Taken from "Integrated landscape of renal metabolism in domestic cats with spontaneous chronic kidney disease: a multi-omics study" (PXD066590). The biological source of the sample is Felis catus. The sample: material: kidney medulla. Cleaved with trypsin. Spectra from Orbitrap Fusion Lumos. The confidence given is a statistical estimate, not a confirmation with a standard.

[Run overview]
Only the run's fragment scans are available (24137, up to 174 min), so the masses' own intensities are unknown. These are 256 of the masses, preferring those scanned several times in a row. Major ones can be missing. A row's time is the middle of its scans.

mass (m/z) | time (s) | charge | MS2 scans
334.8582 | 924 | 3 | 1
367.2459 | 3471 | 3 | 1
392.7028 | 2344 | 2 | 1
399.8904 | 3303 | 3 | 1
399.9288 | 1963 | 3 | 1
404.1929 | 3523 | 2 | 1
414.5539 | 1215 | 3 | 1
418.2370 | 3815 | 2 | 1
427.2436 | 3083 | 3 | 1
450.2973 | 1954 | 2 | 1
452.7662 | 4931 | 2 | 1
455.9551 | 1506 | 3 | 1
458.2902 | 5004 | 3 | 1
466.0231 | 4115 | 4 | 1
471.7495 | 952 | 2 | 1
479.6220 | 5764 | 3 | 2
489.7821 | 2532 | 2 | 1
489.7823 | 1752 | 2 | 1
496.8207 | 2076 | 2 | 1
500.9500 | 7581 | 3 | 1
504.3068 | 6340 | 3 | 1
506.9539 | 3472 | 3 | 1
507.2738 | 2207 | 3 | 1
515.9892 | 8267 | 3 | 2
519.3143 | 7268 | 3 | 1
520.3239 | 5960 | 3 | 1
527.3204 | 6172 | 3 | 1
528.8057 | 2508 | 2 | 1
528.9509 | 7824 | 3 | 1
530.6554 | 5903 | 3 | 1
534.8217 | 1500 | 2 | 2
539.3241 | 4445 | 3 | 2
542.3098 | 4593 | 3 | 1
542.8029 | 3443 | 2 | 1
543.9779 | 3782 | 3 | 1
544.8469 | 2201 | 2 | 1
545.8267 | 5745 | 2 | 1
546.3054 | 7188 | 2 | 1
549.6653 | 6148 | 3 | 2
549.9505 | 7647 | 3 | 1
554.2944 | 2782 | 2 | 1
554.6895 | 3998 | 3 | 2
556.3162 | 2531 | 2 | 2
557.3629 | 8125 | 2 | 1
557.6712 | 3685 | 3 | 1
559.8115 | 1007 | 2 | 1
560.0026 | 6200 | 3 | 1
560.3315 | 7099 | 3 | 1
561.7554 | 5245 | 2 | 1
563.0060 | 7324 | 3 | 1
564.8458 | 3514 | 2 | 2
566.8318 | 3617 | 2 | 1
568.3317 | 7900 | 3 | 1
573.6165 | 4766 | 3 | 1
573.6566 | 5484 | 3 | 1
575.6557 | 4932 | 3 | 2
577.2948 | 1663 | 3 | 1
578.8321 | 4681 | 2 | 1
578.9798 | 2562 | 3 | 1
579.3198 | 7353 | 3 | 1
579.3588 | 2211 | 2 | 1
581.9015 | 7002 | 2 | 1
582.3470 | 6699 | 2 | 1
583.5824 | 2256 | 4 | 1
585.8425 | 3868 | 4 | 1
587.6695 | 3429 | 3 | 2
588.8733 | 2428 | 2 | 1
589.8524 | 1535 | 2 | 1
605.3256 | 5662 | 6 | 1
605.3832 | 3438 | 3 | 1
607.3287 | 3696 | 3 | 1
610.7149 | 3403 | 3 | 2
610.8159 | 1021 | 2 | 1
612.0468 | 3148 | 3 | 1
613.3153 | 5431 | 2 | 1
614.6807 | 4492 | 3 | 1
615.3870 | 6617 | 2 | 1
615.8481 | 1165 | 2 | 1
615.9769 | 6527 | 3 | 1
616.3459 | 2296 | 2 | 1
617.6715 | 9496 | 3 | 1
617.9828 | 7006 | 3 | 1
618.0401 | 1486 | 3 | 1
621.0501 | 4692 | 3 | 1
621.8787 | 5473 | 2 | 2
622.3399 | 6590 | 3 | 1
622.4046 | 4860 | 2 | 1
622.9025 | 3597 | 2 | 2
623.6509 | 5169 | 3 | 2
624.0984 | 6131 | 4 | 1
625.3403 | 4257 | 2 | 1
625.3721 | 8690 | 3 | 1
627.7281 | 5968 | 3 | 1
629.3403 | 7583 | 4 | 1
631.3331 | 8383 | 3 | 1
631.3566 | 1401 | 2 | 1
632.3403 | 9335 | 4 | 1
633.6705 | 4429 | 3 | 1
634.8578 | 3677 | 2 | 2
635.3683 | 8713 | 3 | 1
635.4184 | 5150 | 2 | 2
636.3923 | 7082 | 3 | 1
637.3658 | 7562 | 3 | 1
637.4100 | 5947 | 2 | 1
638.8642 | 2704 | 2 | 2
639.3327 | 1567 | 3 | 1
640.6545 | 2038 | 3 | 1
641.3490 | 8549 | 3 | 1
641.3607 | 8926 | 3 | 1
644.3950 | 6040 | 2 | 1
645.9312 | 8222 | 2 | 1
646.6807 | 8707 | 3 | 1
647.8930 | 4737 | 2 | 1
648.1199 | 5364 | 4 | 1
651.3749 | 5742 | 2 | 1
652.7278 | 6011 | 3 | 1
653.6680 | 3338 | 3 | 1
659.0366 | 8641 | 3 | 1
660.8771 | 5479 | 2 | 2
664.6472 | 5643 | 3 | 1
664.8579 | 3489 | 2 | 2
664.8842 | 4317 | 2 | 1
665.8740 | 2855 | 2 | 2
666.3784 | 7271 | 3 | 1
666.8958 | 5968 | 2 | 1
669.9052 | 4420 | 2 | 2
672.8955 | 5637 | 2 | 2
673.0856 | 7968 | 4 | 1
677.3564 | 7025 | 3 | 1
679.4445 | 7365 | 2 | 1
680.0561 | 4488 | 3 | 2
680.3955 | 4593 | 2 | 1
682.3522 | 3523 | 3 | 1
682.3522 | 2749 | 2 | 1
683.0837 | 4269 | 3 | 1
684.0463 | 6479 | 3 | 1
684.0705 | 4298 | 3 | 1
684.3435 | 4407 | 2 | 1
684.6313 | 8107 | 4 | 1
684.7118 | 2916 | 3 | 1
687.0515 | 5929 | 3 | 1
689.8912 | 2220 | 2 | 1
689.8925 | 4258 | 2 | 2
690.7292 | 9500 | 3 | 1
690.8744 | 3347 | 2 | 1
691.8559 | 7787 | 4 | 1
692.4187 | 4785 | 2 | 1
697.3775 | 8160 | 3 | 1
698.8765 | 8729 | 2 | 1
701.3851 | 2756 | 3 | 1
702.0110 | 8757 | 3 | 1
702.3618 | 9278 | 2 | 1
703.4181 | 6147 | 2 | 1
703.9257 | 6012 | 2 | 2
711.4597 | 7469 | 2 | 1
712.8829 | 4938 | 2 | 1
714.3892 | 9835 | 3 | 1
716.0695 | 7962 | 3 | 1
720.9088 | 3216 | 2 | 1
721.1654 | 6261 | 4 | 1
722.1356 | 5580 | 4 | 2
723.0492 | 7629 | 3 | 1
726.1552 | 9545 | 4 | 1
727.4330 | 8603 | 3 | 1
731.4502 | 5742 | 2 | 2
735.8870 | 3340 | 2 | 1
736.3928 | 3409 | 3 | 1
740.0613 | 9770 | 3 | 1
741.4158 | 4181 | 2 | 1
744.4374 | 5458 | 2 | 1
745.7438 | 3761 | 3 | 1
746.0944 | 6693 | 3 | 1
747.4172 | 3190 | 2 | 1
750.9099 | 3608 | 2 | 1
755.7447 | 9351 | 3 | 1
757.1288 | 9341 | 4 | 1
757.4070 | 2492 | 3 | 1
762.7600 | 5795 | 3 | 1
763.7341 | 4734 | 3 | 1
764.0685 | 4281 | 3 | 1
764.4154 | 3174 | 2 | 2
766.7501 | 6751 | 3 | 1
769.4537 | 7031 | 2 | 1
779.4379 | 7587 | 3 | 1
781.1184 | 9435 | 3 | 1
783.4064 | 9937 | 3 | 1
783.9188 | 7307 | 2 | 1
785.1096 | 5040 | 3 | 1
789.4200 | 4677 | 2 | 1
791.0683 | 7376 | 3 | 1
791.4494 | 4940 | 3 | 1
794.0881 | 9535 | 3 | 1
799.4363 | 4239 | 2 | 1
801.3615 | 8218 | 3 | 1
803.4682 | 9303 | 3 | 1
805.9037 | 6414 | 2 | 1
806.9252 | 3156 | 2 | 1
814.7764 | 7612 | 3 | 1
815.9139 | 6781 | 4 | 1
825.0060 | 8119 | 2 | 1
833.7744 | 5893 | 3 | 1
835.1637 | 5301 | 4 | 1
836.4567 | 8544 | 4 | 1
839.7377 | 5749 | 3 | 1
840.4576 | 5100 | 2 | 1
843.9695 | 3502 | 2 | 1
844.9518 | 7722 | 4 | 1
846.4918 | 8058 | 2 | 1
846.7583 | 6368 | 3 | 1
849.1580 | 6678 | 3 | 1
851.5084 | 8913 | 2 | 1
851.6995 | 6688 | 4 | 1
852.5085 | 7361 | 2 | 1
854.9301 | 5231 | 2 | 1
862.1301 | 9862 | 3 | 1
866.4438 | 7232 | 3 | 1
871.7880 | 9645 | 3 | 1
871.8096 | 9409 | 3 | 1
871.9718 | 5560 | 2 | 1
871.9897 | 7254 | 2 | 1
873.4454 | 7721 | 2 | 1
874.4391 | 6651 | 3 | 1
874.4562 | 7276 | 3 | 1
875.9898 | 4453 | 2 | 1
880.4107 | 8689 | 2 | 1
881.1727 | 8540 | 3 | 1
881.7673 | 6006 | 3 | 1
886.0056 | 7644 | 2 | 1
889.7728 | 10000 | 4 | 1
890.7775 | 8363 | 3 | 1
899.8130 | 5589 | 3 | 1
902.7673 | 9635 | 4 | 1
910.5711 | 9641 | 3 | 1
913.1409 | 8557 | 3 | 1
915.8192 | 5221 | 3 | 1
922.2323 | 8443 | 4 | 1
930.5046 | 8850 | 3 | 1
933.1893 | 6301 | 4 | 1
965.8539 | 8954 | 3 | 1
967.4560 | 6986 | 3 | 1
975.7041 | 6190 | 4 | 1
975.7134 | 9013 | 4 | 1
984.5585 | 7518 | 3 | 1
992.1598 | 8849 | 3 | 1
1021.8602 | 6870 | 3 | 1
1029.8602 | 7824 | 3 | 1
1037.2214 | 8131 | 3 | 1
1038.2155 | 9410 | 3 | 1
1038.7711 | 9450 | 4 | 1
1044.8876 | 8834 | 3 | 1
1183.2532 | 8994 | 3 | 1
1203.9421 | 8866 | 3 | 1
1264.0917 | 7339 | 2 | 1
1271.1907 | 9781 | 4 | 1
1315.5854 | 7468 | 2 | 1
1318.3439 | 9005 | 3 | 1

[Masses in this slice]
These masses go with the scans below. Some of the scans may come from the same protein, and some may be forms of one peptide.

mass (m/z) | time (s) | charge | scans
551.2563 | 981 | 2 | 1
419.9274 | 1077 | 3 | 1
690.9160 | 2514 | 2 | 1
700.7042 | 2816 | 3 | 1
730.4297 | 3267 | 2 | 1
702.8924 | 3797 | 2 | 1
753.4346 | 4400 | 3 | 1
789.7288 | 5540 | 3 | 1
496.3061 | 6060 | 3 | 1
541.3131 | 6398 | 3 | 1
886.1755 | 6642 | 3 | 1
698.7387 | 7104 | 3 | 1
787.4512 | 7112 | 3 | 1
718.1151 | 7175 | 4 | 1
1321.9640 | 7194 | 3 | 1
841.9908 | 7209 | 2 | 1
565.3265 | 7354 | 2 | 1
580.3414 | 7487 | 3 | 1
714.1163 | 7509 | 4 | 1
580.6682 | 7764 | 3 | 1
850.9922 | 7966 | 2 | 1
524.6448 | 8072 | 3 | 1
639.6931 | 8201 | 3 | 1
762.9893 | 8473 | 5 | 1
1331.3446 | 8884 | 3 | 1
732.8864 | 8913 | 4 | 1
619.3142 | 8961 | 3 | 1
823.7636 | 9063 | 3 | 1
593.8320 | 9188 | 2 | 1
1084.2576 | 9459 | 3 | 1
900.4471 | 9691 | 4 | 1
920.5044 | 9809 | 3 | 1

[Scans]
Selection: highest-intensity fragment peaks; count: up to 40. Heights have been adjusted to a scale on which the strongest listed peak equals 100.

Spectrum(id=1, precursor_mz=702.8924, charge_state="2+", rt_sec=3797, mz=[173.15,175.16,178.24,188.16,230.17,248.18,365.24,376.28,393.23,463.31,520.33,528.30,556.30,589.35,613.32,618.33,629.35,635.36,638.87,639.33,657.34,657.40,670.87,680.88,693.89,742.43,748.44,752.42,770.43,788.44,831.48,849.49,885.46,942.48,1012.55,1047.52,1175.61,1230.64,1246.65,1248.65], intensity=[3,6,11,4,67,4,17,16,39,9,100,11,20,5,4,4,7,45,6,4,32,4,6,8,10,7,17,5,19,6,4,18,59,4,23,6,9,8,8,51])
Peak annotations:
mz,ion
376.28,y1 +K[+229.1629]
463.31,y2 +S
849.49,y6
1012.55,y7 +Y
393.23,b1 +[+229.1629]-Y
556.30,b2 +Y
942.48,b6
831.48,y6-H2O
365.24,a1
528.30,a2
693.89,prec-H2O++
230.17,intact tag
Best candidate: [+229.1629]-YYLADSSK[+229.1629] (confidence 15%) / [+229.1629]-YLYADSSK[+229.1629] (confidence 10%)

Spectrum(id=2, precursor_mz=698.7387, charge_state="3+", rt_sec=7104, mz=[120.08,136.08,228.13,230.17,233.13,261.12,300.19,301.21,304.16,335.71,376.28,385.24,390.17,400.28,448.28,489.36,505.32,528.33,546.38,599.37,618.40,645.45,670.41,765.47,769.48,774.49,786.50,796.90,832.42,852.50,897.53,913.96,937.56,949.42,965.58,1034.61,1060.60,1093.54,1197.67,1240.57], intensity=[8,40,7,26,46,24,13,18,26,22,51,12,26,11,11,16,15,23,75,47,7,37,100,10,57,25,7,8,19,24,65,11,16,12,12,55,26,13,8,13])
Peak annotations:
mz,ion
376.28,y1 +K[+229.1629]
489.36,y2 +I
546.38,y3 +G
645.45,y4 +V
774.49,y5 +E
937.56,y6 +Y
1034.61,y7 +P
1197.67,y8 +Y
301.21,b1 +[+229.1629]-A
400.28,b2 +V
528.33,b3 +Q
599.37,b4 +A
670.41,b5 +A
769.48,b6 +V
897.53,b7 +Q
1060.60,b8 +Y
228.13,VQ internal
233.13,YP-CO internal
261.12,YP internal
390.17,PYE internal
136.08,imm Y
230.17,intact tag
Best candidate: [+229.1629]-AVQAAVQYPYEVGIK[+229.1629] (confidence 99%)

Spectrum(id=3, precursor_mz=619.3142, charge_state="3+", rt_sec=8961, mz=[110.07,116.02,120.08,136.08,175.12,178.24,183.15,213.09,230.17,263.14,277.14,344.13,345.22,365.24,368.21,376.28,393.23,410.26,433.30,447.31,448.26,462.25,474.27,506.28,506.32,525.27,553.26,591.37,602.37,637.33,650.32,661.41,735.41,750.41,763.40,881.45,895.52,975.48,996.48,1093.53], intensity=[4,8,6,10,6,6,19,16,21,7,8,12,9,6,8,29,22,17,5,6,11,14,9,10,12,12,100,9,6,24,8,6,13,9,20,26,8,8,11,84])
Peak annotations:
mz,ion
175.12,y1 +R
345.22,y3 +LG
474.27,y4 +E
637.33,y5 +Y
750.41,y6 +L
881.45,y7 +M
996.48,y8 +D
1093.53,y9 +P
393.23,b1 +[+229.1629]-Y
553.26,b2 +C[+57.0215]
650.32,b3 +P
763.40,b4 +I
975.48,b6 +PD
365.24,a1
525.27,a2
735.41,a4
213.09,PD internal
344.13,PDM internal
136.08,imm Y
230.17,intact tag
Best candidate: [+229.1629]-YC[+57.0215]PIPDMLYELGR (confidence 99%)

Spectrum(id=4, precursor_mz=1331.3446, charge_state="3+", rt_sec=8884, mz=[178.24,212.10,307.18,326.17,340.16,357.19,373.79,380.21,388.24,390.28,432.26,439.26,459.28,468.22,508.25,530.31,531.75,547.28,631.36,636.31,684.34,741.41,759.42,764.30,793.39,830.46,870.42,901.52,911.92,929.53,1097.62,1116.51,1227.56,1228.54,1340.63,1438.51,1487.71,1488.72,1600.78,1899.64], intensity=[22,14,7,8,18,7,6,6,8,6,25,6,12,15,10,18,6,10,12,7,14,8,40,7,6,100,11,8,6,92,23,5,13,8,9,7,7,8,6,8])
Peak annotations:
mz,ion
432.26,y4
547.28,y5 +D
684.34,y6 +H
870.42,y7 +W
1227.56,y10 +NNE
1340.63,y11 +I
1487.71,y12 +F
1600.78,y13 +I
388.24,b2 +[+229.1629]-SA
459.28,b3 +A
530.31,b4 +A
631.36,b5 +T
759.42,b6 +Q
830.46,b7 +A
929.53,b8 +V
1097.62,b10 +PA
741.41,b6-H2O
901.52,a8
212.10,PN internal
326.17,PEV internal
340.16,PNQ internal
439.26,PEVL internal
468.22,PNQQ internal
508.25,PAPNQ internal
636.31,PAPNQQ internal
Best candidate: [+229.1629]-SAAATQAVPAPNQQPEVLFNQIFINNEWHDAVSR (confidence 90%)

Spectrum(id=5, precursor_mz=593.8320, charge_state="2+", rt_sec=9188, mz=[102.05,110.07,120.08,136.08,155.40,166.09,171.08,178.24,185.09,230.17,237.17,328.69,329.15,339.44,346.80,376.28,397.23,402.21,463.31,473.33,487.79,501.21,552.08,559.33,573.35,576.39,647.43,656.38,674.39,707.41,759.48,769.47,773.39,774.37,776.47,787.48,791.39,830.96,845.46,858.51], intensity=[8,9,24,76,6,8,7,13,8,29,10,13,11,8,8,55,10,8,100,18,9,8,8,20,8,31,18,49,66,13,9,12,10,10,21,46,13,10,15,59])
Peak annotations:
mz,ion
166.09,y1 +F
329.15,y2 +Y
573.35,b3 +[+229.1629]-TEL
674.39,b4 +T
787.48,b5 +L
858.51,b6 +A
656.38,b4-H2O
769.47,b5-H2O
759.48,a5
102.05,imm E
120.08,imm F
136.08,imm Y
230.17,intact tag
Best candidate: [+229.1629]-TELTLAYF (confidence 99%)

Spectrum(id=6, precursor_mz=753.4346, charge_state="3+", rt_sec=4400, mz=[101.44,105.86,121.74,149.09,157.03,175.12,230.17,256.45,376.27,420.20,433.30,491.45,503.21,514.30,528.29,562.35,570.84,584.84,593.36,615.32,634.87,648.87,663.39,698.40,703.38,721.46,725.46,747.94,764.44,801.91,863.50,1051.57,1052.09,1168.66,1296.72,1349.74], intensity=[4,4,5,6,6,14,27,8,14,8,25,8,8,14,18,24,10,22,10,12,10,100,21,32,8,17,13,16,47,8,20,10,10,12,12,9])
Peak annotations:
mz,ion
376.27,y1 +K[+229.1629]
433.30,y2 +G
562.35,y3 +E
663.39,y4 +T
764.44,y5 +T
863.50,y6 +V
528.29,b8++
1168.66,b9 +I
584.84,b9++
1296.72,b10 +Q
648.87,b10++
698.40,b11++ +V
747.94,b12++ +V
593.36,y9-H2O++
230.17,intact tag
Best candidate: [+229.1629]-NRPNSGSLIQVVTTEGK[+229.1629] (confidence 99%)

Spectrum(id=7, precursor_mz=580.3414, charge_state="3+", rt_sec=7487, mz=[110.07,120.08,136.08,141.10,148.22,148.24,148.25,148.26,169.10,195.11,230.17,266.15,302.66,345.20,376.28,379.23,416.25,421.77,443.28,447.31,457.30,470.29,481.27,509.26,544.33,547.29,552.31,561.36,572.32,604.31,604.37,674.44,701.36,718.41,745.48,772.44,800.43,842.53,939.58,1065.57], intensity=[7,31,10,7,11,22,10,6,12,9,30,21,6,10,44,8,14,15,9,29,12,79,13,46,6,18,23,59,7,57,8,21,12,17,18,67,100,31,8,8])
Peak annotations:
mz,ion
376.28,y1 +K[+229.1629]
447.31,y2 +A
561.36,y3 +N
674.44,y4 +I
745.48,y5 +A
842.53,y6 +P
421.77,y6++
939.58,y7 +P
470.29,y7++
416.25,b1 +[+229.1629]-W
547.29,b2 +M
604.31,b3 +G
701.36,b4 +P
800.43,b5 +V
1065.57,b8 +PPA
544.33,y3-NH3
772.44,a5
141.10,PA-CO internal
169.10,PA internal
195.11,PP internal
266.15,PPA internal
379.23,PPAI internal
230.17,intact tag
Best candidate: [+229.1629]-WMGPVPPAINAK[+229.1629] (confidence 99%)

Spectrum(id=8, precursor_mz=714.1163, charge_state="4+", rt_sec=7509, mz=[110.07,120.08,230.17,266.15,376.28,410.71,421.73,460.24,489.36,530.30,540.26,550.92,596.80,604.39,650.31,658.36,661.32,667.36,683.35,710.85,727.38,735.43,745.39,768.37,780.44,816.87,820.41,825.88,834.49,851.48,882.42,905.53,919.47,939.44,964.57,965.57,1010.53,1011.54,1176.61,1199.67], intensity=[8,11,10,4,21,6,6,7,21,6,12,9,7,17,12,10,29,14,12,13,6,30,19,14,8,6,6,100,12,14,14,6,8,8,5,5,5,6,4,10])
Peak annotations:
mz,ion
376.28,y1 +K[+229.1629]
489.36,y2 +L
604.39,y3 +D
735.43,y4 +M
834.49,y5 +V
905.53,y6 +A
683.35,b5
820.41,b6 +H
410.71,b6++
919.47,b7 +V
460.24,b7++
540.26,b8++ +C[+57.0215]
596.80,b9++ +I
661.32,b10++ +E
710.85,b11++ +V
768.37,b12++ +D
825.88,b13++ +D
550.92,b13+++
882.42,b14++ +I
939.44,b15++ +N
650.31,b16+++ +A
816.87,b13-H2O++
110.07,imm H
230.17,intact tag
Best candidate: [+229.1629]-AGGMHHVC[+57.0215]IEVDDINAAVMDLK[+229.1629] (confidence 99%)

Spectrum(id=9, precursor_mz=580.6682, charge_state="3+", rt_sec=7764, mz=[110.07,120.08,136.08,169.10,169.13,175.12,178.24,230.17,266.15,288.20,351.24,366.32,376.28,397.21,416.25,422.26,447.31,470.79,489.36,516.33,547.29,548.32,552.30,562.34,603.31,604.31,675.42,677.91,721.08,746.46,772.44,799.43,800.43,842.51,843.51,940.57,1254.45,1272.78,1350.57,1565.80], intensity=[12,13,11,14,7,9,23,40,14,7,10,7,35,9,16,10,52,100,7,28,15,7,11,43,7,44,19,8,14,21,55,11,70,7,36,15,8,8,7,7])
Compared with scan 7, the neutral mass is about 0.98 Da heavier. Shared peaks include that scan's b1, b2, b3, b5, y1 and y2. Moved by the same mass, divided by the ion's charge: scan 7's y3 to 562.34, y4 to 675.42, y5 to 746.46, y6 to 843.51, y6++ to 422.26.
Peak annotations:
mz,ion
376.28,y1 +K[+229.1629]
447.31,y2 +A
562.34,y3 +N[+0.9840]
675.42,y4 +I
746.46,y5 +A
843.51,y6 +P
422.26,y6++
940.57,y7 +P
470.79,y7++
416.25,b1 +[+229.1629]-W
547.29,b2 +M
604.31,b3 +G
800.43,b5 +PV
772.44,a5
169.10,PA internal
266.15,PPA internal
397.21,PAIN[+0.9840] internal
230.17,intact tag
Best candidate: [+229.1629]-WMGPVPPAIN[+0.9840]AK[+229.1629] (confidence 99%)

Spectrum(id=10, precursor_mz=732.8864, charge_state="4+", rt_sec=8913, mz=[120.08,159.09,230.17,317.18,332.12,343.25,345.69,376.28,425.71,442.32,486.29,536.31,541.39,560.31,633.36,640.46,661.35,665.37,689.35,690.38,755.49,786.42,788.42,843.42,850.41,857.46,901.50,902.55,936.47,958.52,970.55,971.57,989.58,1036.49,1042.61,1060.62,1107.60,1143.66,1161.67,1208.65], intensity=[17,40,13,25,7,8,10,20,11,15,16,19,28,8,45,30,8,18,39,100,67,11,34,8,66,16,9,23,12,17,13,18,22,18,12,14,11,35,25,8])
Peak annotations:
mz,ion
786.42,y6
857.46,y7 +A
970.55,y8 +L
1107.60,y9 +H
1208.65,y10 +T
843.42,y14++
936.47,y16++ +SV
343.25,b1 +[+229.1629]-L
560.31,b3 +GC[+57.0215]
689.35,b4 +E
788.42,b5 +V
901.50,b6 +L
958.52,b7 +G
661.35,a4
120.08,imm F
159.09,imm W
230.17,intact tag
Best candidate: [+229.1629]-LGC[+57.0215]EVLGVSVDSQFTHLAWINTPR (confidence 99%)

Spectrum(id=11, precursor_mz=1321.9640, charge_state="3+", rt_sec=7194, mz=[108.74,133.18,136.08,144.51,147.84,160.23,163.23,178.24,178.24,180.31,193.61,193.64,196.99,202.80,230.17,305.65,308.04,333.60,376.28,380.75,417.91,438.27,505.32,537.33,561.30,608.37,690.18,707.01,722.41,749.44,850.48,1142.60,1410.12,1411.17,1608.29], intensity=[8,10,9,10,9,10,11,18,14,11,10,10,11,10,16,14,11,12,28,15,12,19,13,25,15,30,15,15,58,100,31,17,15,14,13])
Peak annotations:
mz,ion
376.28,y1 +K[+229.1629]
505.32,y2 +E
749.44,y4 +PF
850.48,y5 +T
1142.60,y7 +EY
438.27,b2 +[+229.1629]-AH
537.33,b3 +V
608.37,b4 +A
722.41,b5 +N
561.30,b10++
136.08,imm Y
230.17,intact tag
Best candidate: [+229.1629]-AHVANPSGASTEC[+57.0215]FVTDNADGTYQVEYTPFEK[+229.1629] (confidence 90%)

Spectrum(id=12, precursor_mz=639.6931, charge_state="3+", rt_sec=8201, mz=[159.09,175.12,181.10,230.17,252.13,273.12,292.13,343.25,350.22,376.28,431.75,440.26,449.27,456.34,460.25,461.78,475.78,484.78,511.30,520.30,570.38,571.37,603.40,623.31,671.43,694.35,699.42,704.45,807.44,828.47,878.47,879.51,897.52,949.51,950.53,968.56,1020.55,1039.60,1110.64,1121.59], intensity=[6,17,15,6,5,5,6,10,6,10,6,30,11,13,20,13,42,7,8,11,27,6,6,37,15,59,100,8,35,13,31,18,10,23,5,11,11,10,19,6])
Peak annotations:
mz,ion
175.12,y1 +R
460.25,y4 +GLD
623.31,y5 +Y
694.35,y6 +A
807.44,y7 +I
878.47,y8 +A
949.51,y9 +A
1020.55,y10 +A
1121.59,y11 +T
343.25,b1 +[+229.1629]-I
456.34,b2 +I
570.38,b3 +N
699.42,b4 +E
897.52,b6 +PT
968.56,b7 +A
1039.60,b8 +A
1110.64,b9 +A
273.12,y2-NH3
879.51,b6-H2O
671.43,a4
292.13,AYG internal
230.17,intact tag
Best candidate: [+229.1629]-IINEPTAAAIAYGLDR (confidence 99%)

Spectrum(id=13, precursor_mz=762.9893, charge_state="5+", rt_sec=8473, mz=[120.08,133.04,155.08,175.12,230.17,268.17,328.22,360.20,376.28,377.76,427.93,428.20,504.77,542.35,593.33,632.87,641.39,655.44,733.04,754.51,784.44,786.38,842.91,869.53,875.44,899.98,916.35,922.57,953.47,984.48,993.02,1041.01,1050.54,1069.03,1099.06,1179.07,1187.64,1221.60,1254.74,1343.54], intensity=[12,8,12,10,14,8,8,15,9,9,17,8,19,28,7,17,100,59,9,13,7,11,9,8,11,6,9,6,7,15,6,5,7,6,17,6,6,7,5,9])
Peak annotations:
mz,ion
175.12,y1 +R
360.20,y3 +NA
641.39,y9++
427.93,y9+++
899.98,y13++
993.02,y14++ +W
1050.54,y15++ +D
1099.06,y16++ +P
733.04,y16+++
1179.07,y17++ +C[+57.0215]
786.38,y17+++
875.44,y20+++ +PGL
542.35,b4
655.44,b5 +L
754.51,b6 +V
869.53,b7 +D
1187.64,b10 +SC[+57.0215]A
632.87,y9-NH3++
155.08,PG internal
268.17,PGL internal
428.20,PGLC[+57.0215] internal
922.57,PRK[+229.1629]PVD internal
133.04,imm C(cam)
230.17,intact tag
Best candidate: [+229.1629]-ALGALVDSC[+57.0215]APGLC[+57.0215]PDWESWDPRK[+229.1629]PVDNAR (confidence 90%)

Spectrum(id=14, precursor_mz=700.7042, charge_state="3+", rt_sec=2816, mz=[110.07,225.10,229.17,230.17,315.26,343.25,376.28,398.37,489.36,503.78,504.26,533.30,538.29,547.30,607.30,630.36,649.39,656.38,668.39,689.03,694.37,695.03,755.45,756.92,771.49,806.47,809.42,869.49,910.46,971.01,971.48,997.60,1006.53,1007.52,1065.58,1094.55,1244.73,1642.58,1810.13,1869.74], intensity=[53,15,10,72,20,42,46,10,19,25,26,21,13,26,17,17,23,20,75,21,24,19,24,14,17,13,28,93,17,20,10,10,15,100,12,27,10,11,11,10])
Peak annotations:
mz,ion
376.28,y1 +K[+229.1629]
489.36,y2 +L
649.39,y3 +C[+57.0215]
809.42,y4 +C[+57.0215]
910.46,y5 +T
1007.52,y6 +P
504.26,y6++
1094.55,y7 +S
343.25,b1 +[+229.1629]-I
656.38,b4 +PES
755.45,b5 +V
869.49,b6 +N
503.78,b7++ +H
547.30,b8++ +S
607.30,y8-H2O++
538.29,b8-H2O++
315.26,a1
695.03,prec-NH3+++
225.10,HS internal
110.07,imm H
230.17,intact tag
Best candidate: [+229.1629]-IPESVNHSPTC[+57.0215]C[+57.0215]LK[+229.1629] (confidence 99%)

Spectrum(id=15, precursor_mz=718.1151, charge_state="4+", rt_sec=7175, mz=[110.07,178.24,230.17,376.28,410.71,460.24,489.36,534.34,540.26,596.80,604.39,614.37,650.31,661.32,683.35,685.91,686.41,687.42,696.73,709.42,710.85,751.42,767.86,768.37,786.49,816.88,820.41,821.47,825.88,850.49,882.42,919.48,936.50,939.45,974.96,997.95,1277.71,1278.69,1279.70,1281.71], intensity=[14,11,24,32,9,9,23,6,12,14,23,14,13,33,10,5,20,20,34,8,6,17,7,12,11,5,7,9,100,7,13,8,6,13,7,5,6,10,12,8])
Against scan 8, this peptide measures about 16.00 Da heavier. Shared peaks include scan 8's b12++, b13++, b14++, b15++, b16+++, y1, y2 and y3. Moved by the same mass: scan 8's y4 to 751.42, y5 to 850.49.
Peak annotations:
mz,ion
376.28,y1 +K[+229.1629]
489.36,y2 +L
604.39,y3 +D
751.42,y4 +M[+15.9949]
850.49,y5 +V
683.35,b5
820.41,b6 +H
410.71,b6++
919.48,b7 +V
460.24,b7++
540.26,b8++ +C[+57.0215]
596.80,b9++ +I
661.32,b10++ +E
710.85,b11++ +V
768.37,b12++ +D
825.88,b13++ +D
882.42,b14++ +I
939.45,b15++ +N
974.96,b16++ +A
650.31,b16+++
687.42,y4-CH4SO
786.49,y5-CH4SO
816.88,b13-H2O++
110.07,imm H
230.17,intact tag
Best candidate: [+229.1629]-AGGMHHVC[+57.0215]IEVDDINAAVM[+15.9949]DLK[+229.1629] (confidence 99%)

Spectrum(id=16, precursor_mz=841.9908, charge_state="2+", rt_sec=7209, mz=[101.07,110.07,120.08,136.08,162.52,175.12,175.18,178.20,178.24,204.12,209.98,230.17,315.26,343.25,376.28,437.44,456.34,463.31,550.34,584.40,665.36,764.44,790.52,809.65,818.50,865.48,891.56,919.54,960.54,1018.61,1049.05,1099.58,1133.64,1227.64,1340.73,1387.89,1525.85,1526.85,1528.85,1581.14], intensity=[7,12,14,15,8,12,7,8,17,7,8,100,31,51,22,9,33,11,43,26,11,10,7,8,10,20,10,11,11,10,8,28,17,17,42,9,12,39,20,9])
Peak annotations:
mz,ion
376.28,y1 +K[+229.1629]
463.31,y2 +S
550.34,y3 +S
665.36,y4 +D
764.44,y5 +V
865.48,y6 +T
1099.58,y8 +SF
1227.64,y9 +Q
1340.73,y10 +L
343.25,b1 +[+229.1629]-I
456.34,b2 +L
584.40,b3 +Q
818.50,b5 +SF
919.54,b6 +T
1018.61,b7 +V
1133.64,b8 +D
315.26,a1
101.07,imm Q
120.08,imm F
230.17,intact tag
Best candidate: [+229.1629]-ILQSFTVDSSK[+229.1629] (confidence 99%)

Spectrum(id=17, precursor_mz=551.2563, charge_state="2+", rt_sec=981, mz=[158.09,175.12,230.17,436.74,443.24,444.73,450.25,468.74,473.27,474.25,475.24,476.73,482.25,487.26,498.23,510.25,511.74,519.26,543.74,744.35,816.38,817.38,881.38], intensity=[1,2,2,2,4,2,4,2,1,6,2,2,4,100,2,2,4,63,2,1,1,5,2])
Peak annotations:
mz,ion
175.12,y1 +R
158.09,y1-NH3
519.26,prec-CH4SO++
230.17,intact tag
Best candidate: [+229.1629]-M[+15.9949]MM[+15.9949]QSGR (confidence 20%) / [+229.1629]-MM[+15.9949]M[+15.9949]QSGR (confidence 20%) / [+229.1629]-M[+15.9949]M[+15.9949]MQSGR (confidence 20%)

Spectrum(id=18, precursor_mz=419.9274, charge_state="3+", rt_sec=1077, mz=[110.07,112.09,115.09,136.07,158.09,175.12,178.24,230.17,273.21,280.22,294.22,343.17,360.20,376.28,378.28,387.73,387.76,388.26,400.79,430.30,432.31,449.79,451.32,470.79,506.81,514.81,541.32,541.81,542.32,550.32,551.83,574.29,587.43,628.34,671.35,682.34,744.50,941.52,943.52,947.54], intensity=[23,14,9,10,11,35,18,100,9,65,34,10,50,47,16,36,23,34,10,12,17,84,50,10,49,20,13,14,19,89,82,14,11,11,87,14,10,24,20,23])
Peak annotations:
mz,ion
175.12,y1 +R
360.20,y3 +NA
574.29,y5 +VD
671.35,y6 +P
587.43,b1 +[+229.1629]-K[+229.1629]
294.22,b1++
449.79,b4++ +PVD
506.81,b5++ +N
158.09,y1-NH3
343.17,y3-NH3
112.09,imm R-NH3
230.17,intact tag
Best candidate: [+229.1629]-K[+229.1629]PVDNAR (confidence 99%)

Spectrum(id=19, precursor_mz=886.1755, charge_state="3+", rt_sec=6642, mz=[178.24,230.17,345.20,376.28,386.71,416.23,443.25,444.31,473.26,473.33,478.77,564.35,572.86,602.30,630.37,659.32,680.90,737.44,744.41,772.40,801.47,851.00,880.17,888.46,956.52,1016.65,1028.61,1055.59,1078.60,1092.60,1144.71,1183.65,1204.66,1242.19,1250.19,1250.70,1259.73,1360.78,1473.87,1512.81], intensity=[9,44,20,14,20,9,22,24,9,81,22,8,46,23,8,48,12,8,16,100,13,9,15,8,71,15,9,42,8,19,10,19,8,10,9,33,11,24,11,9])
Peak annotations:
mz,ion
376.28,y1 +K[+229.1629]
473.33,y2 +P
444.31,y4++ +GK[+229.1629]
1016.65,y5 +E
1144.71,y6 +Q
572.86,y6++
1259.73,y7 +D
630.37,y7++
1360.78,y8 +T
680.90,y8++
1473.87,y9 +I
737.44,y9++
801.47,y10++ +Q
851.00,y11++ +V
345.20,b1 +[+229.1629]-D
416.23,b2 +A
473.26,b3 +G
602.30,b4 +E
659.32,b5 +G
772.40,b6 +L
956.52,b8 +LA
1055.59,b9 +V
1183.65,b10 +Q
1512.81,b13 +ITD
1092.60,b17++
564.35,y6-NH3++
744.41,a6
880.17,prec-H2O+++
230.17,intact tag
Best candidate: [+229.1629]-DAGEGLLAVQITDQEGK[+229.1629]PK[+229.1629] (confidence 99%)

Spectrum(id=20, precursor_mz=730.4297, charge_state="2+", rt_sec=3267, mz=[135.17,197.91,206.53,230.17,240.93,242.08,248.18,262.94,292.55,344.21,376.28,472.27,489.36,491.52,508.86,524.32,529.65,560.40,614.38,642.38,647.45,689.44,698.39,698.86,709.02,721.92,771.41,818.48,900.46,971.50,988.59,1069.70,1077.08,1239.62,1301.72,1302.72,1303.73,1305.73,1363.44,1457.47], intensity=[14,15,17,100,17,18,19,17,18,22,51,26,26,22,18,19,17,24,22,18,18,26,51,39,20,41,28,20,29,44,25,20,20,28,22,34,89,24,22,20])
Peak annotations:
mz,ion
376.28,y1 +K[+229.1629]
489.36,y2 +L
560.40,y3 +A
689.44,y4 +E
771.41,b5
900.46,b6 +E
971.50,b7 +A
721.92,prec-NH3++
230.17,intact tag
Best candidate: [+229.1629]-AVENQEALK[+229.1629] (confidence 98%)

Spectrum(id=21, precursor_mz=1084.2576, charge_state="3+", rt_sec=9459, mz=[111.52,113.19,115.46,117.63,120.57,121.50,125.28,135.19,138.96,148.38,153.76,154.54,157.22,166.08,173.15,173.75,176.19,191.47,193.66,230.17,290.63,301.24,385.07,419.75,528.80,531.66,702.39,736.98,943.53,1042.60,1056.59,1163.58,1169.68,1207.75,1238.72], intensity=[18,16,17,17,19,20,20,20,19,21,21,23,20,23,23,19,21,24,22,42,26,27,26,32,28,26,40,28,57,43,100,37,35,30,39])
Peak annotations:
mz,ion
702.39,y7
943.53,y9 +QL
1042.60,y10 +V
1238.72,y12 +PV
1056.59,b8
1169.68,b9 +I
230.17,intact tag
Best candidate: [+229.1629]-AQNVTLEAILQNATSDNPVVQLSAVQAAR (confidence 60%)

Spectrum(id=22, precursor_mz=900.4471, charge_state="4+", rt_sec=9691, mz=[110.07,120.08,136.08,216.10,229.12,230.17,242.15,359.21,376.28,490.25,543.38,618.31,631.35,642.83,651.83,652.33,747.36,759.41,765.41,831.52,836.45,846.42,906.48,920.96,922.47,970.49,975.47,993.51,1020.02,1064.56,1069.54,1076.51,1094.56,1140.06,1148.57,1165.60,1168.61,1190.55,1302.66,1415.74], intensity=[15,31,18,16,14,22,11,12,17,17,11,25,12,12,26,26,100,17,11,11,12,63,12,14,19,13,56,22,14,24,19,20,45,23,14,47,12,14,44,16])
Peak annotations:
mz,ion
631.35,y6
759.41,y7 +Q
922.47,y8 +Y
993.51,y9 +A
1094.56,y10 +T
1165.60,y11 +A
1302.66,y12 +H
651.83,y12++
1415.74,y13 +L
920.96,y16++ +FDY
970.49,y17++ +V
1020.02,y18++ +V
1148.57,y20++ +QE
359.21,b1 +[+229.1629]-E
490.25,b2 +M
618.31,b3 +Q
747.36,b4 +E
846.42,b5 +V
975.47,b6 +E
1076.51,b7 +T
1190.55,b8 +N
642.83,y12-H2O++
1140.06,y20-NH3++
216.10,TN internal
229.12,EV internal
242.15,LQ internal
110.07,imm H
120.08,imm F
136.08,imm Y
230.17,intact tag
Best candidate: [+229.1629]-EMQEVETNLQEVVFDYLHATAYQNTALGR (confidence 99%)

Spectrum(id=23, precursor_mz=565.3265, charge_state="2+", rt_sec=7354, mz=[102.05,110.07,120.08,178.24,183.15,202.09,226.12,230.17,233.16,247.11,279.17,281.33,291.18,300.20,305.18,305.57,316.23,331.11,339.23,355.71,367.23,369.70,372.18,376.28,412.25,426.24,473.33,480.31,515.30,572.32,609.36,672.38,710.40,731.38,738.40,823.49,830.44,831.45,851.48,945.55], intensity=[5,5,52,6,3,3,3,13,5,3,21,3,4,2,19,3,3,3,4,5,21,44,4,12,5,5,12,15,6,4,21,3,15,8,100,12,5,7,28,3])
Peak annotations:
mz,ion
279.17,y2 +FL
367.23,b1 +[+229.1629]-H
480.31,b2 +L
609.36,b3 +E
738.40,b4 +E
369.70,b4++
851.48,b5 +I
426.24,b5++
339.23,a1
710.40,a4
823.49,a5
372.18,LEE internal
102.05,imm E
110.07,imm H
120.08,imm F
230.17,intact tag
Best candidate: [+229.1629]-HLEEIFL (confidence 98%)

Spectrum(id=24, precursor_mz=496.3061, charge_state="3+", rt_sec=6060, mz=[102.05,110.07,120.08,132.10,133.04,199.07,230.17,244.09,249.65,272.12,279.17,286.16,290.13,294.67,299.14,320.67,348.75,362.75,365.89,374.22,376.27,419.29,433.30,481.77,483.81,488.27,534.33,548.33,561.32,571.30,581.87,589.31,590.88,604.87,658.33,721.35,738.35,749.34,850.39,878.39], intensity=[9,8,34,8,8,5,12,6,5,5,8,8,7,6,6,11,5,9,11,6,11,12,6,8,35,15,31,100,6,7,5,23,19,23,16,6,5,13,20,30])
Relative to scan 23, the neutral mass is about 357.26 Da heavier. Recurring here: that scan's y2. Moved by the same mass, divided by the ion's charge: scan 23's b4++ to 548.33 (b5++ here), b5++ to 604.87 (b6++ here).
Peak annotations:
mz,ion
132.10,y1 +L
279.17,y2 +F
362.75,b2++ +[+229.1629]-K[+229.1629]H
419.29,b3++ +L
483.81,b4++ +E
548.33,b5++ +E
604.87,b6++ +I
102.05,imm E
110.07,imm H
120.08,imm F
230.17,intact tag
Best candidate: [+229.1629]-K[+229.1629]HLEEIFL (confidence 99%)

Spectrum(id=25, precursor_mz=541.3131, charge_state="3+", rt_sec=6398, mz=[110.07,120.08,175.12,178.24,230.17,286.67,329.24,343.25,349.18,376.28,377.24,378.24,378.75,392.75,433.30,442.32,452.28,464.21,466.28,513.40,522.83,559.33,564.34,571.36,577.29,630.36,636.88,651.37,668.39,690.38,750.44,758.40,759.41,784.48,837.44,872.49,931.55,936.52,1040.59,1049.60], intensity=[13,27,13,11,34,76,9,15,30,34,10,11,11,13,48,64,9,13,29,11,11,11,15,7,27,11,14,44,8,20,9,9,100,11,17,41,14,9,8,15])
Peak annotations:
mz,ion
376.28,y1 +K[+229.1629]
433.30,y2 +G
564.34,y3 +M
651.37,y4 +S
750.44,y5 +V
329.24,b1 +[+229.1629]-V
559.33,b3 +TE
630.36,b4 +A
759.41,b5 +E
872.49,b6 +I
1040.59,b8-H2O
230.17,intact tag
Best candidate: [+229.1629]-VTEAEIVSMGK[+229.1629] (confidence 99%)

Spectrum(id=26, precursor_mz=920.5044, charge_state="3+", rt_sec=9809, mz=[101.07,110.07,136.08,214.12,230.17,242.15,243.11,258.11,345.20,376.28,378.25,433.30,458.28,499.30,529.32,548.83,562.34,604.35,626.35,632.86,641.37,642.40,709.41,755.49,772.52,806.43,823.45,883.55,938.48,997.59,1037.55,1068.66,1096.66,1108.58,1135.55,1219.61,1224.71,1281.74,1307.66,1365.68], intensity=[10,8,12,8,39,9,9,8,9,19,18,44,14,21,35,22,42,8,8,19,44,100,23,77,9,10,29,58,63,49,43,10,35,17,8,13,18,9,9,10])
Peak annotations:
mz,ion
376.28,y1 +K[+229.1629]
433.30,y2 +G
562.34,y3 +E
709.41,y4 +F
823.45,y5 +N
938.48,y6 +D
1037.55,y7 +V
1108.58,y8 +A
1365.68,y10 +EQ
458.28,b2 +[+229.1629]-VE
529.32,b3 +A
642.40,b4 +I
755.49,b5 +L
883.55,b6 +Q
997.59,b7 +N
1096.66,b8 +V
1224.71,b9 +Q
1281.74,b10 +G
806.43,y5-NH3
1219.61,y9-NH3
1068.66,a8
214.12,NV internal
242.15,LQ internal
243.11,QN internal
258.11,EQ internal
101.07,imm Q
230.17,intact tag
Best candidate: [+229.1629]-VEAILQNVQGLEQAVDNFEGK[+229.1629] (confidence 99%)

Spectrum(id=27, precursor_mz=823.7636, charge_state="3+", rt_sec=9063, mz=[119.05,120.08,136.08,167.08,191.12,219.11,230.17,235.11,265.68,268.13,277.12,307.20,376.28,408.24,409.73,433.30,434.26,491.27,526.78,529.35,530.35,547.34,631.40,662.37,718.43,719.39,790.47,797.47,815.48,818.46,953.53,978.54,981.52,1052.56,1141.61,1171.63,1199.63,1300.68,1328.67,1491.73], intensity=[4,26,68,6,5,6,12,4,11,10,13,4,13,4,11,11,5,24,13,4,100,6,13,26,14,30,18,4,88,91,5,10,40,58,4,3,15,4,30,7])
Peak annotations:
mz,ion
376.28,y1 +K[+229.1629]
433.30,y2 +G
530.35,y3 +P
265.68,y3++
631.40,y4 +T
718.43,y5 +S
815.48,y6 +P
408.24,y6++
978.54,y7 +Y
1141.61,y8 +Y
434.26,b2 +[+229.1629]-GF
547.34,b3 +L
662.37,b4 +D
719.39,b5 +G
818.46,b6 +V
981.52,b7 +Y
1052.56,b8 +A
1199.63,b9 +F
1328.67,b10 +E
1491.73,b11 +Y
307.20,y4-H2O++
797.47,y6-H2O
790.47,a6
953.53,a7
1171.63,a9
1300.68,a10
191.12,AF-CO internal
219.11,AF internal
235.11,YA internal
277.12,FE internal
120.08,imm F
136.08,imm Y
230.17,intact tag
Best candidate: [+229.1629]-GFLDGVYAFEYYPSTPGK[+229.1629] (confidence 99%)

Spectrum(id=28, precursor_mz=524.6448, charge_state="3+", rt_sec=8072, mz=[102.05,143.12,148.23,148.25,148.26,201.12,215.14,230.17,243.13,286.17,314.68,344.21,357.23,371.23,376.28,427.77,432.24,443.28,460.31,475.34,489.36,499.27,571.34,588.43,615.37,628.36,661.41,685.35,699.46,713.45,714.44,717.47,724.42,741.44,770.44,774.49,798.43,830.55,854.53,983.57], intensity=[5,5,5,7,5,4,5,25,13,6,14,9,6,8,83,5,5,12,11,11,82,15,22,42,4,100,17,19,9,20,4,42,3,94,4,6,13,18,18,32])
Peak annotations:
mz,ion
376.28,y1 +K[+229.1629]
475.34,y2 +V
661.41,y4 +GE
774.49,y5 +L
499.27,b3 +[+229.1629]-GPD
685.35,b4 +W
798.43,b5 +I
770.44,a5
102.05,imm E
230.17,intact tag
Best candidate: [+229.1629]-GPDWILGEVK[+229.1629] (confidence 99%)
Further peaks fit a co-eluting peptide: [+229.1629]-NVQGIIEVLK[+229.1629], 3+, precursor 524.34. Ions: b2 443.28, y2 489.36, b3 571.34, y3 588.43, b4 628.36, y4 717.47, b5 741.44, y5 830.55, b6 854.53, b7 983.57

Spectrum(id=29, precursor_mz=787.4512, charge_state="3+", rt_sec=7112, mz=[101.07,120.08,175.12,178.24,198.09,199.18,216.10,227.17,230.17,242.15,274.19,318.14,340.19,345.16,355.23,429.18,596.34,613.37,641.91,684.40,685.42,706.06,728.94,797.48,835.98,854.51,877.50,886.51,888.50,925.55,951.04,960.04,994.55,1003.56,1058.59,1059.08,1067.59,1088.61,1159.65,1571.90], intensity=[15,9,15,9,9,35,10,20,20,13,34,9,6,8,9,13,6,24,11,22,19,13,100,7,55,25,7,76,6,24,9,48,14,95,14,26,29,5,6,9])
Peak annotations:
mz,ion
175.12,y1 +R
274.19,y2 +V
613.37,y5 +PLE
684.40,y6 +A
797.48,y7 +L
854.51,y8 +G
925.55,y9 +A
641.91,y10++ +K[+229.1629]
685.42,y11++ +S
728.94,y12++ +S
1571.90,y13 +D
835.98,y14++ +V
886.51,y15++ +T
960.04,y16++ +F
1003.56,y17++ +S
1067.59,y18++ +Q
227.17,b2 +IL
355.23,b3 +Q
596.34,y5-NH3
877.50,y15-H2O++
951.04,y16-H2O++
994.55,y17-H2O++
1058.59,y18-H2O++
1059.08,y18-NH3++
199.18,a2
198.09,QS-H2O internal
216.10,QS internal
242.15,LQ internal
340.19,PLE internal
101.07,imm Q
120.08,imm F
230.17,intact tag
Best candidate: ILQSFTVDSSK[+229.1629]AGLAPLEVR (confidence 99%)

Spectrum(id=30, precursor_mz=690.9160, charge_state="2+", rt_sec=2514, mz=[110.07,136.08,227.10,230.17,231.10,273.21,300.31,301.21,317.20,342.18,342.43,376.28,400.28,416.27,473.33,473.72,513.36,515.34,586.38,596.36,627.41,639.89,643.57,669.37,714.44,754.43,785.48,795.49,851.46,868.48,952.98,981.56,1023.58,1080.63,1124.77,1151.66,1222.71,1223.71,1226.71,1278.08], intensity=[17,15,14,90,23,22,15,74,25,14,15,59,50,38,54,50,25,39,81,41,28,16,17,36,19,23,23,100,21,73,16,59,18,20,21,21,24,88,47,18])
Peak annotations:
mz,ion
376.28,y1 +K[+229.1629]
596.36,y3 +GY
754.43,y5 +SA
868.48,y6 +N
981.56,y7 +I
1080.63,y8 +V
301.21,b1 +[+229.1629]-A
400.28,b2 +V
513.36,b3 +I
627.41,b4 +N
714.44,b5 +S
785.48,b6 +A
273.21,a1
136.08,imm Y
230.17,intact tag
Best candidate: [+229.1629]-AVINSAGYK[+229.1629] (confidence 99%)

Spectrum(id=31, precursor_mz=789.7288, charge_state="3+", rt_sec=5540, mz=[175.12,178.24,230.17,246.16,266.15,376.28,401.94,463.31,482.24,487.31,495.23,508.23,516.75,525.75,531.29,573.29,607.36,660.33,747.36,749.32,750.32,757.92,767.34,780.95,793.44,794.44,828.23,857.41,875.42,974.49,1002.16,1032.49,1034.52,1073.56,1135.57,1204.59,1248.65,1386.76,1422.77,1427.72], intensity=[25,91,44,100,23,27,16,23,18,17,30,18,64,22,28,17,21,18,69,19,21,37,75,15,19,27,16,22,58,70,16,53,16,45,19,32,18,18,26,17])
Peak annotations:
mz,ion
175.12,y1 +R
246.16,y2 +A
531.29,y5 +IGD
266.15,y5++
660.33,y6 +E
747.36,y7 +S
875.42,y8 +Q
974.49,y9 +V
1073.56,y10 +V
1204.59,y11 +M
495.23,b5
767.34,b8 +ANS
482.24,b10++ +PV
525.75,b11++ +S
857.41,y8-H2O
750.32,b8-NH3
1032.49,b11-H2O
516.75,b11-H2O++
573.29,b12-H2O++
Best candidate: NGSHVANSPVSIMVVQSEIGDAR (confidence 99%)

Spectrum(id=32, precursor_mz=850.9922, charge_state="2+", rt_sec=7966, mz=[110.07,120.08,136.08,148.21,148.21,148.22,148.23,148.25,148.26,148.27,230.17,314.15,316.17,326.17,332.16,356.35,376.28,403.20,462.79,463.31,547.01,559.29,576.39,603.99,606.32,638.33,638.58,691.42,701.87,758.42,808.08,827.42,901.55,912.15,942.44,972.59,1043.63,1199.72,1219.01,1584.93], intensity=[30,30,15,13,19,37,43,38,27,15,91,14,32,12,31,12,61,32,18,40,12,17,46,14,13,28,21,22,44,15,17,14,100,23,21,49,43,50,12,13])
Peak annotations:
mz,ion
376.28,y1 +K[+229.1629]
463.31,y2 +S
576.39,y3 +L
691.42,y4 +D
901.55,y6 +PL
972.59,y7 +A
1043.63,y8 +A
1199.72,y10 +GV
332.16,b3 +SPF
403.20,b4 +A
559.29,b6 +VG
314.15,b3-H2O
316.17,PFA internal
326.17,PLD internal
120.08,imm F
230.17,intact tag
Best candidate: SPFAVGVAAPLDLSK[+229.1629] (confidence 99%)

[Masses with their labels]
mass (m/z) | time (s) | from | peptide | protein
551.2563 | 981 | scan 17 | [+229.1629]-M[+15.9949]MM[+15.9949]QSGR (only a guess) | SLC25A4, if the peptide is right
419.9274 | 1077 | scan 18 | [+229.1629]-K[+229.1629]PVDNAR | FLNB
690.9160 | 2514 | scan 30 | [+229.1629]-AVINSAGYK[+229.1629] | NIBAN2
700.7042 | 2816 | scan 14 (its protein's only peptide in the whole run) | [+229.1629]-IPESVNHSPTC[+57.0215]C[+57.0215]LK[+229.1629] | CCL16 (rests on one peptide)
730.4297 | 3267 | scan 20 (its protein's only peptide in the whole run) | [+229.1629]-AVENQEALK[+229.1629] | Tubulin alpha chain (A0ABI7ZIK5) (rests on one peptide)
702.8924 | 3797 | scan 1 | [+229.1629]-YYLADSSK[+229.1629] (only a guess) | -
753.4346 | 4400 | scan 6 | [+229.1629]-NRPNSGSLIQVVTTEGK[+229.1629] | QDPR
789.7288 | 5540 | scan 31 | NGSHVANSPVSIMVVQSEIGDAR | FLNB
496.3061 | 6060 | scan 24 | [+229.1629]-K[+229.1629]HLEEIFL | Solute carrier family 7 member 13 (A0ABI7XTZ2)
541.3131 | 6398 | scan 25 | [+229.1629]-VTEAEIVSMGK[+229.1629] | FLNB
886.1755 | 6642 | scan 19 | [+229.1629]-DAGEGLLAVQITDQEGK[+229.1629]PK[+229.1629] | FLNB
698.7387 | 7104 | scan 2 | [+229.1629]-AVQAAVQYPYEVGIK[+229.1629] | EHHADH
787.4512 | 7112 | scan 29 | ILQSFTVDSSK[+229.1629]AGLAPLEVR | FLNB
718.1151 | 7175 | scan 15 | [+229.1629]-AGGMHHVC[+57.0215]IEVDDINAAVM[+15.9949]DLK[+229.1629] | MCEE
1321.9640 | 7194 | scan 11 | [+229.1629]-AHVANPSGASTEC[+57.0215]FVTDNADGTYQVEYTPFEK[+229.1629] | FLNB
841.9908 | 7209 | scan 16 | [+229.1629]-ILQSFTVDSSK[+229.1629] | FLNB
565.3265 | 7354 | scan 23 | [+229.1629]-HLEEIFL | Solute carrier family 7 member 13 (A0ABI7XTZ2)
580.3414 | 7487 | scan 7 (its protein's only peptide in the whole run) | [+229.1629]-WMGPVPPAINAK[+229.1629] | GSTK1 (rests on one peptide)
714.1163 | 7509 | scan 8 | [+229.1629]-AGGMHHVC[+57.0215]IEVDDINAAVMDLK[+229.1629] | MCEE
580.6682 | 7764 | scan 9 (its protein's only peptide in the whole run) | [+229.1629]-WMGPVPPAIN[+0.9840]AK[+229.1629] | GSTK1 (rests on one peptide)
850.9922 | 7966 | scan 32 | SPFAVGVAAPLDLSK[+229.1629] | FLNB
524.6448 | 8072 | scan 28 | [+229.1629]-GPDWILGEVK[+229.1629] | NDUFV1
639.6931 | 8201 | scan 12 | [+229.1629]-IINEPTAAAIAYGLDR | Heat shock protein family A (Hsp70) member 1B (A0ABI7Y0D6)
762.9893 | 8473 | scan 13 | [+229.1629]-ALGALVDSC[+57.0215]APGLC[+57.0215]PDWESWDPRK[+229.1629]PVDNAR | FLNB
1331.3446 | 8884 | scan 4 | [+229.1629]-SAAATQAVPAPNQQPEVLFNQIFINNEWHDAVSR | ALDH2
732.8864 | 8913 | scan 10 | [+229.1629]-LGC[+57.0215]EVLGVSVDSQFTHLAWINTPR | PRDX2
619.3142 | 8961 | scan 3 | [+229.1629]-YC[+57.0215]PIPDMLYELGR | EHHADH
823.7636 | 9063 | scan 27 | [+229.1629]-GFLDGVYAFEYYPSTPGK[+229.1629] | FLNB
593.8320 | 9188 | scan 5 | [+229.1629]-TELTLAYF | QDPR
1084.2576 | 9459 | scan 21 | [+229.1629]-AQNVTLEAILQNATSDNPVVQLSAVQAAR (uncertain) | KPNA3, if the peptide is right
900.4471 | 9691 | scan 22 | [+229.1629]-EMQEVETNLQEVVFDYLHATAYQNTALGR | PMPCB
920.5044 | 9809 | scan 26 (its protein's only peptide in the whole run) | [+229.1629]-VEAILQNVQGLEQAVDNFEGK[+229.1629] | BAG3 (rests on one peptide)

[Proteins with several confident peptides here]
- Scans 2 and 3: 2 peptides of Peroxisomal bifunctional enzyme (EHHADH, A0ABI8A615). These scans cover residues 319-333 and 641-653 of its 806 residues.
- Scans 5 and 6: 2 peptides of Dihydropteridine reductase (QDPR, A0ABI7Z0V0). These scans cover residues 218-242 of its 242 residues.
- Scans 11, 13, 16, 18, 19, 25, 27, 29, 31 and 32: 10 peptides of Calponin-homology (CH) domain-containing protein (FLNB, A0ABI7YC43). These scans cover residues 170-199, 505-522, 932-946, 1268-1299, 1439-1458, 1577-1595, 2012-2034 and 2171-2181 of its 2633 residues.
- Scans 23 and 24: 2 peptides of Solute carrier family 7 member 13 (LOC101096635, A0ABI7XTZ2). These scans cover residues 471-478 of its 478 residues.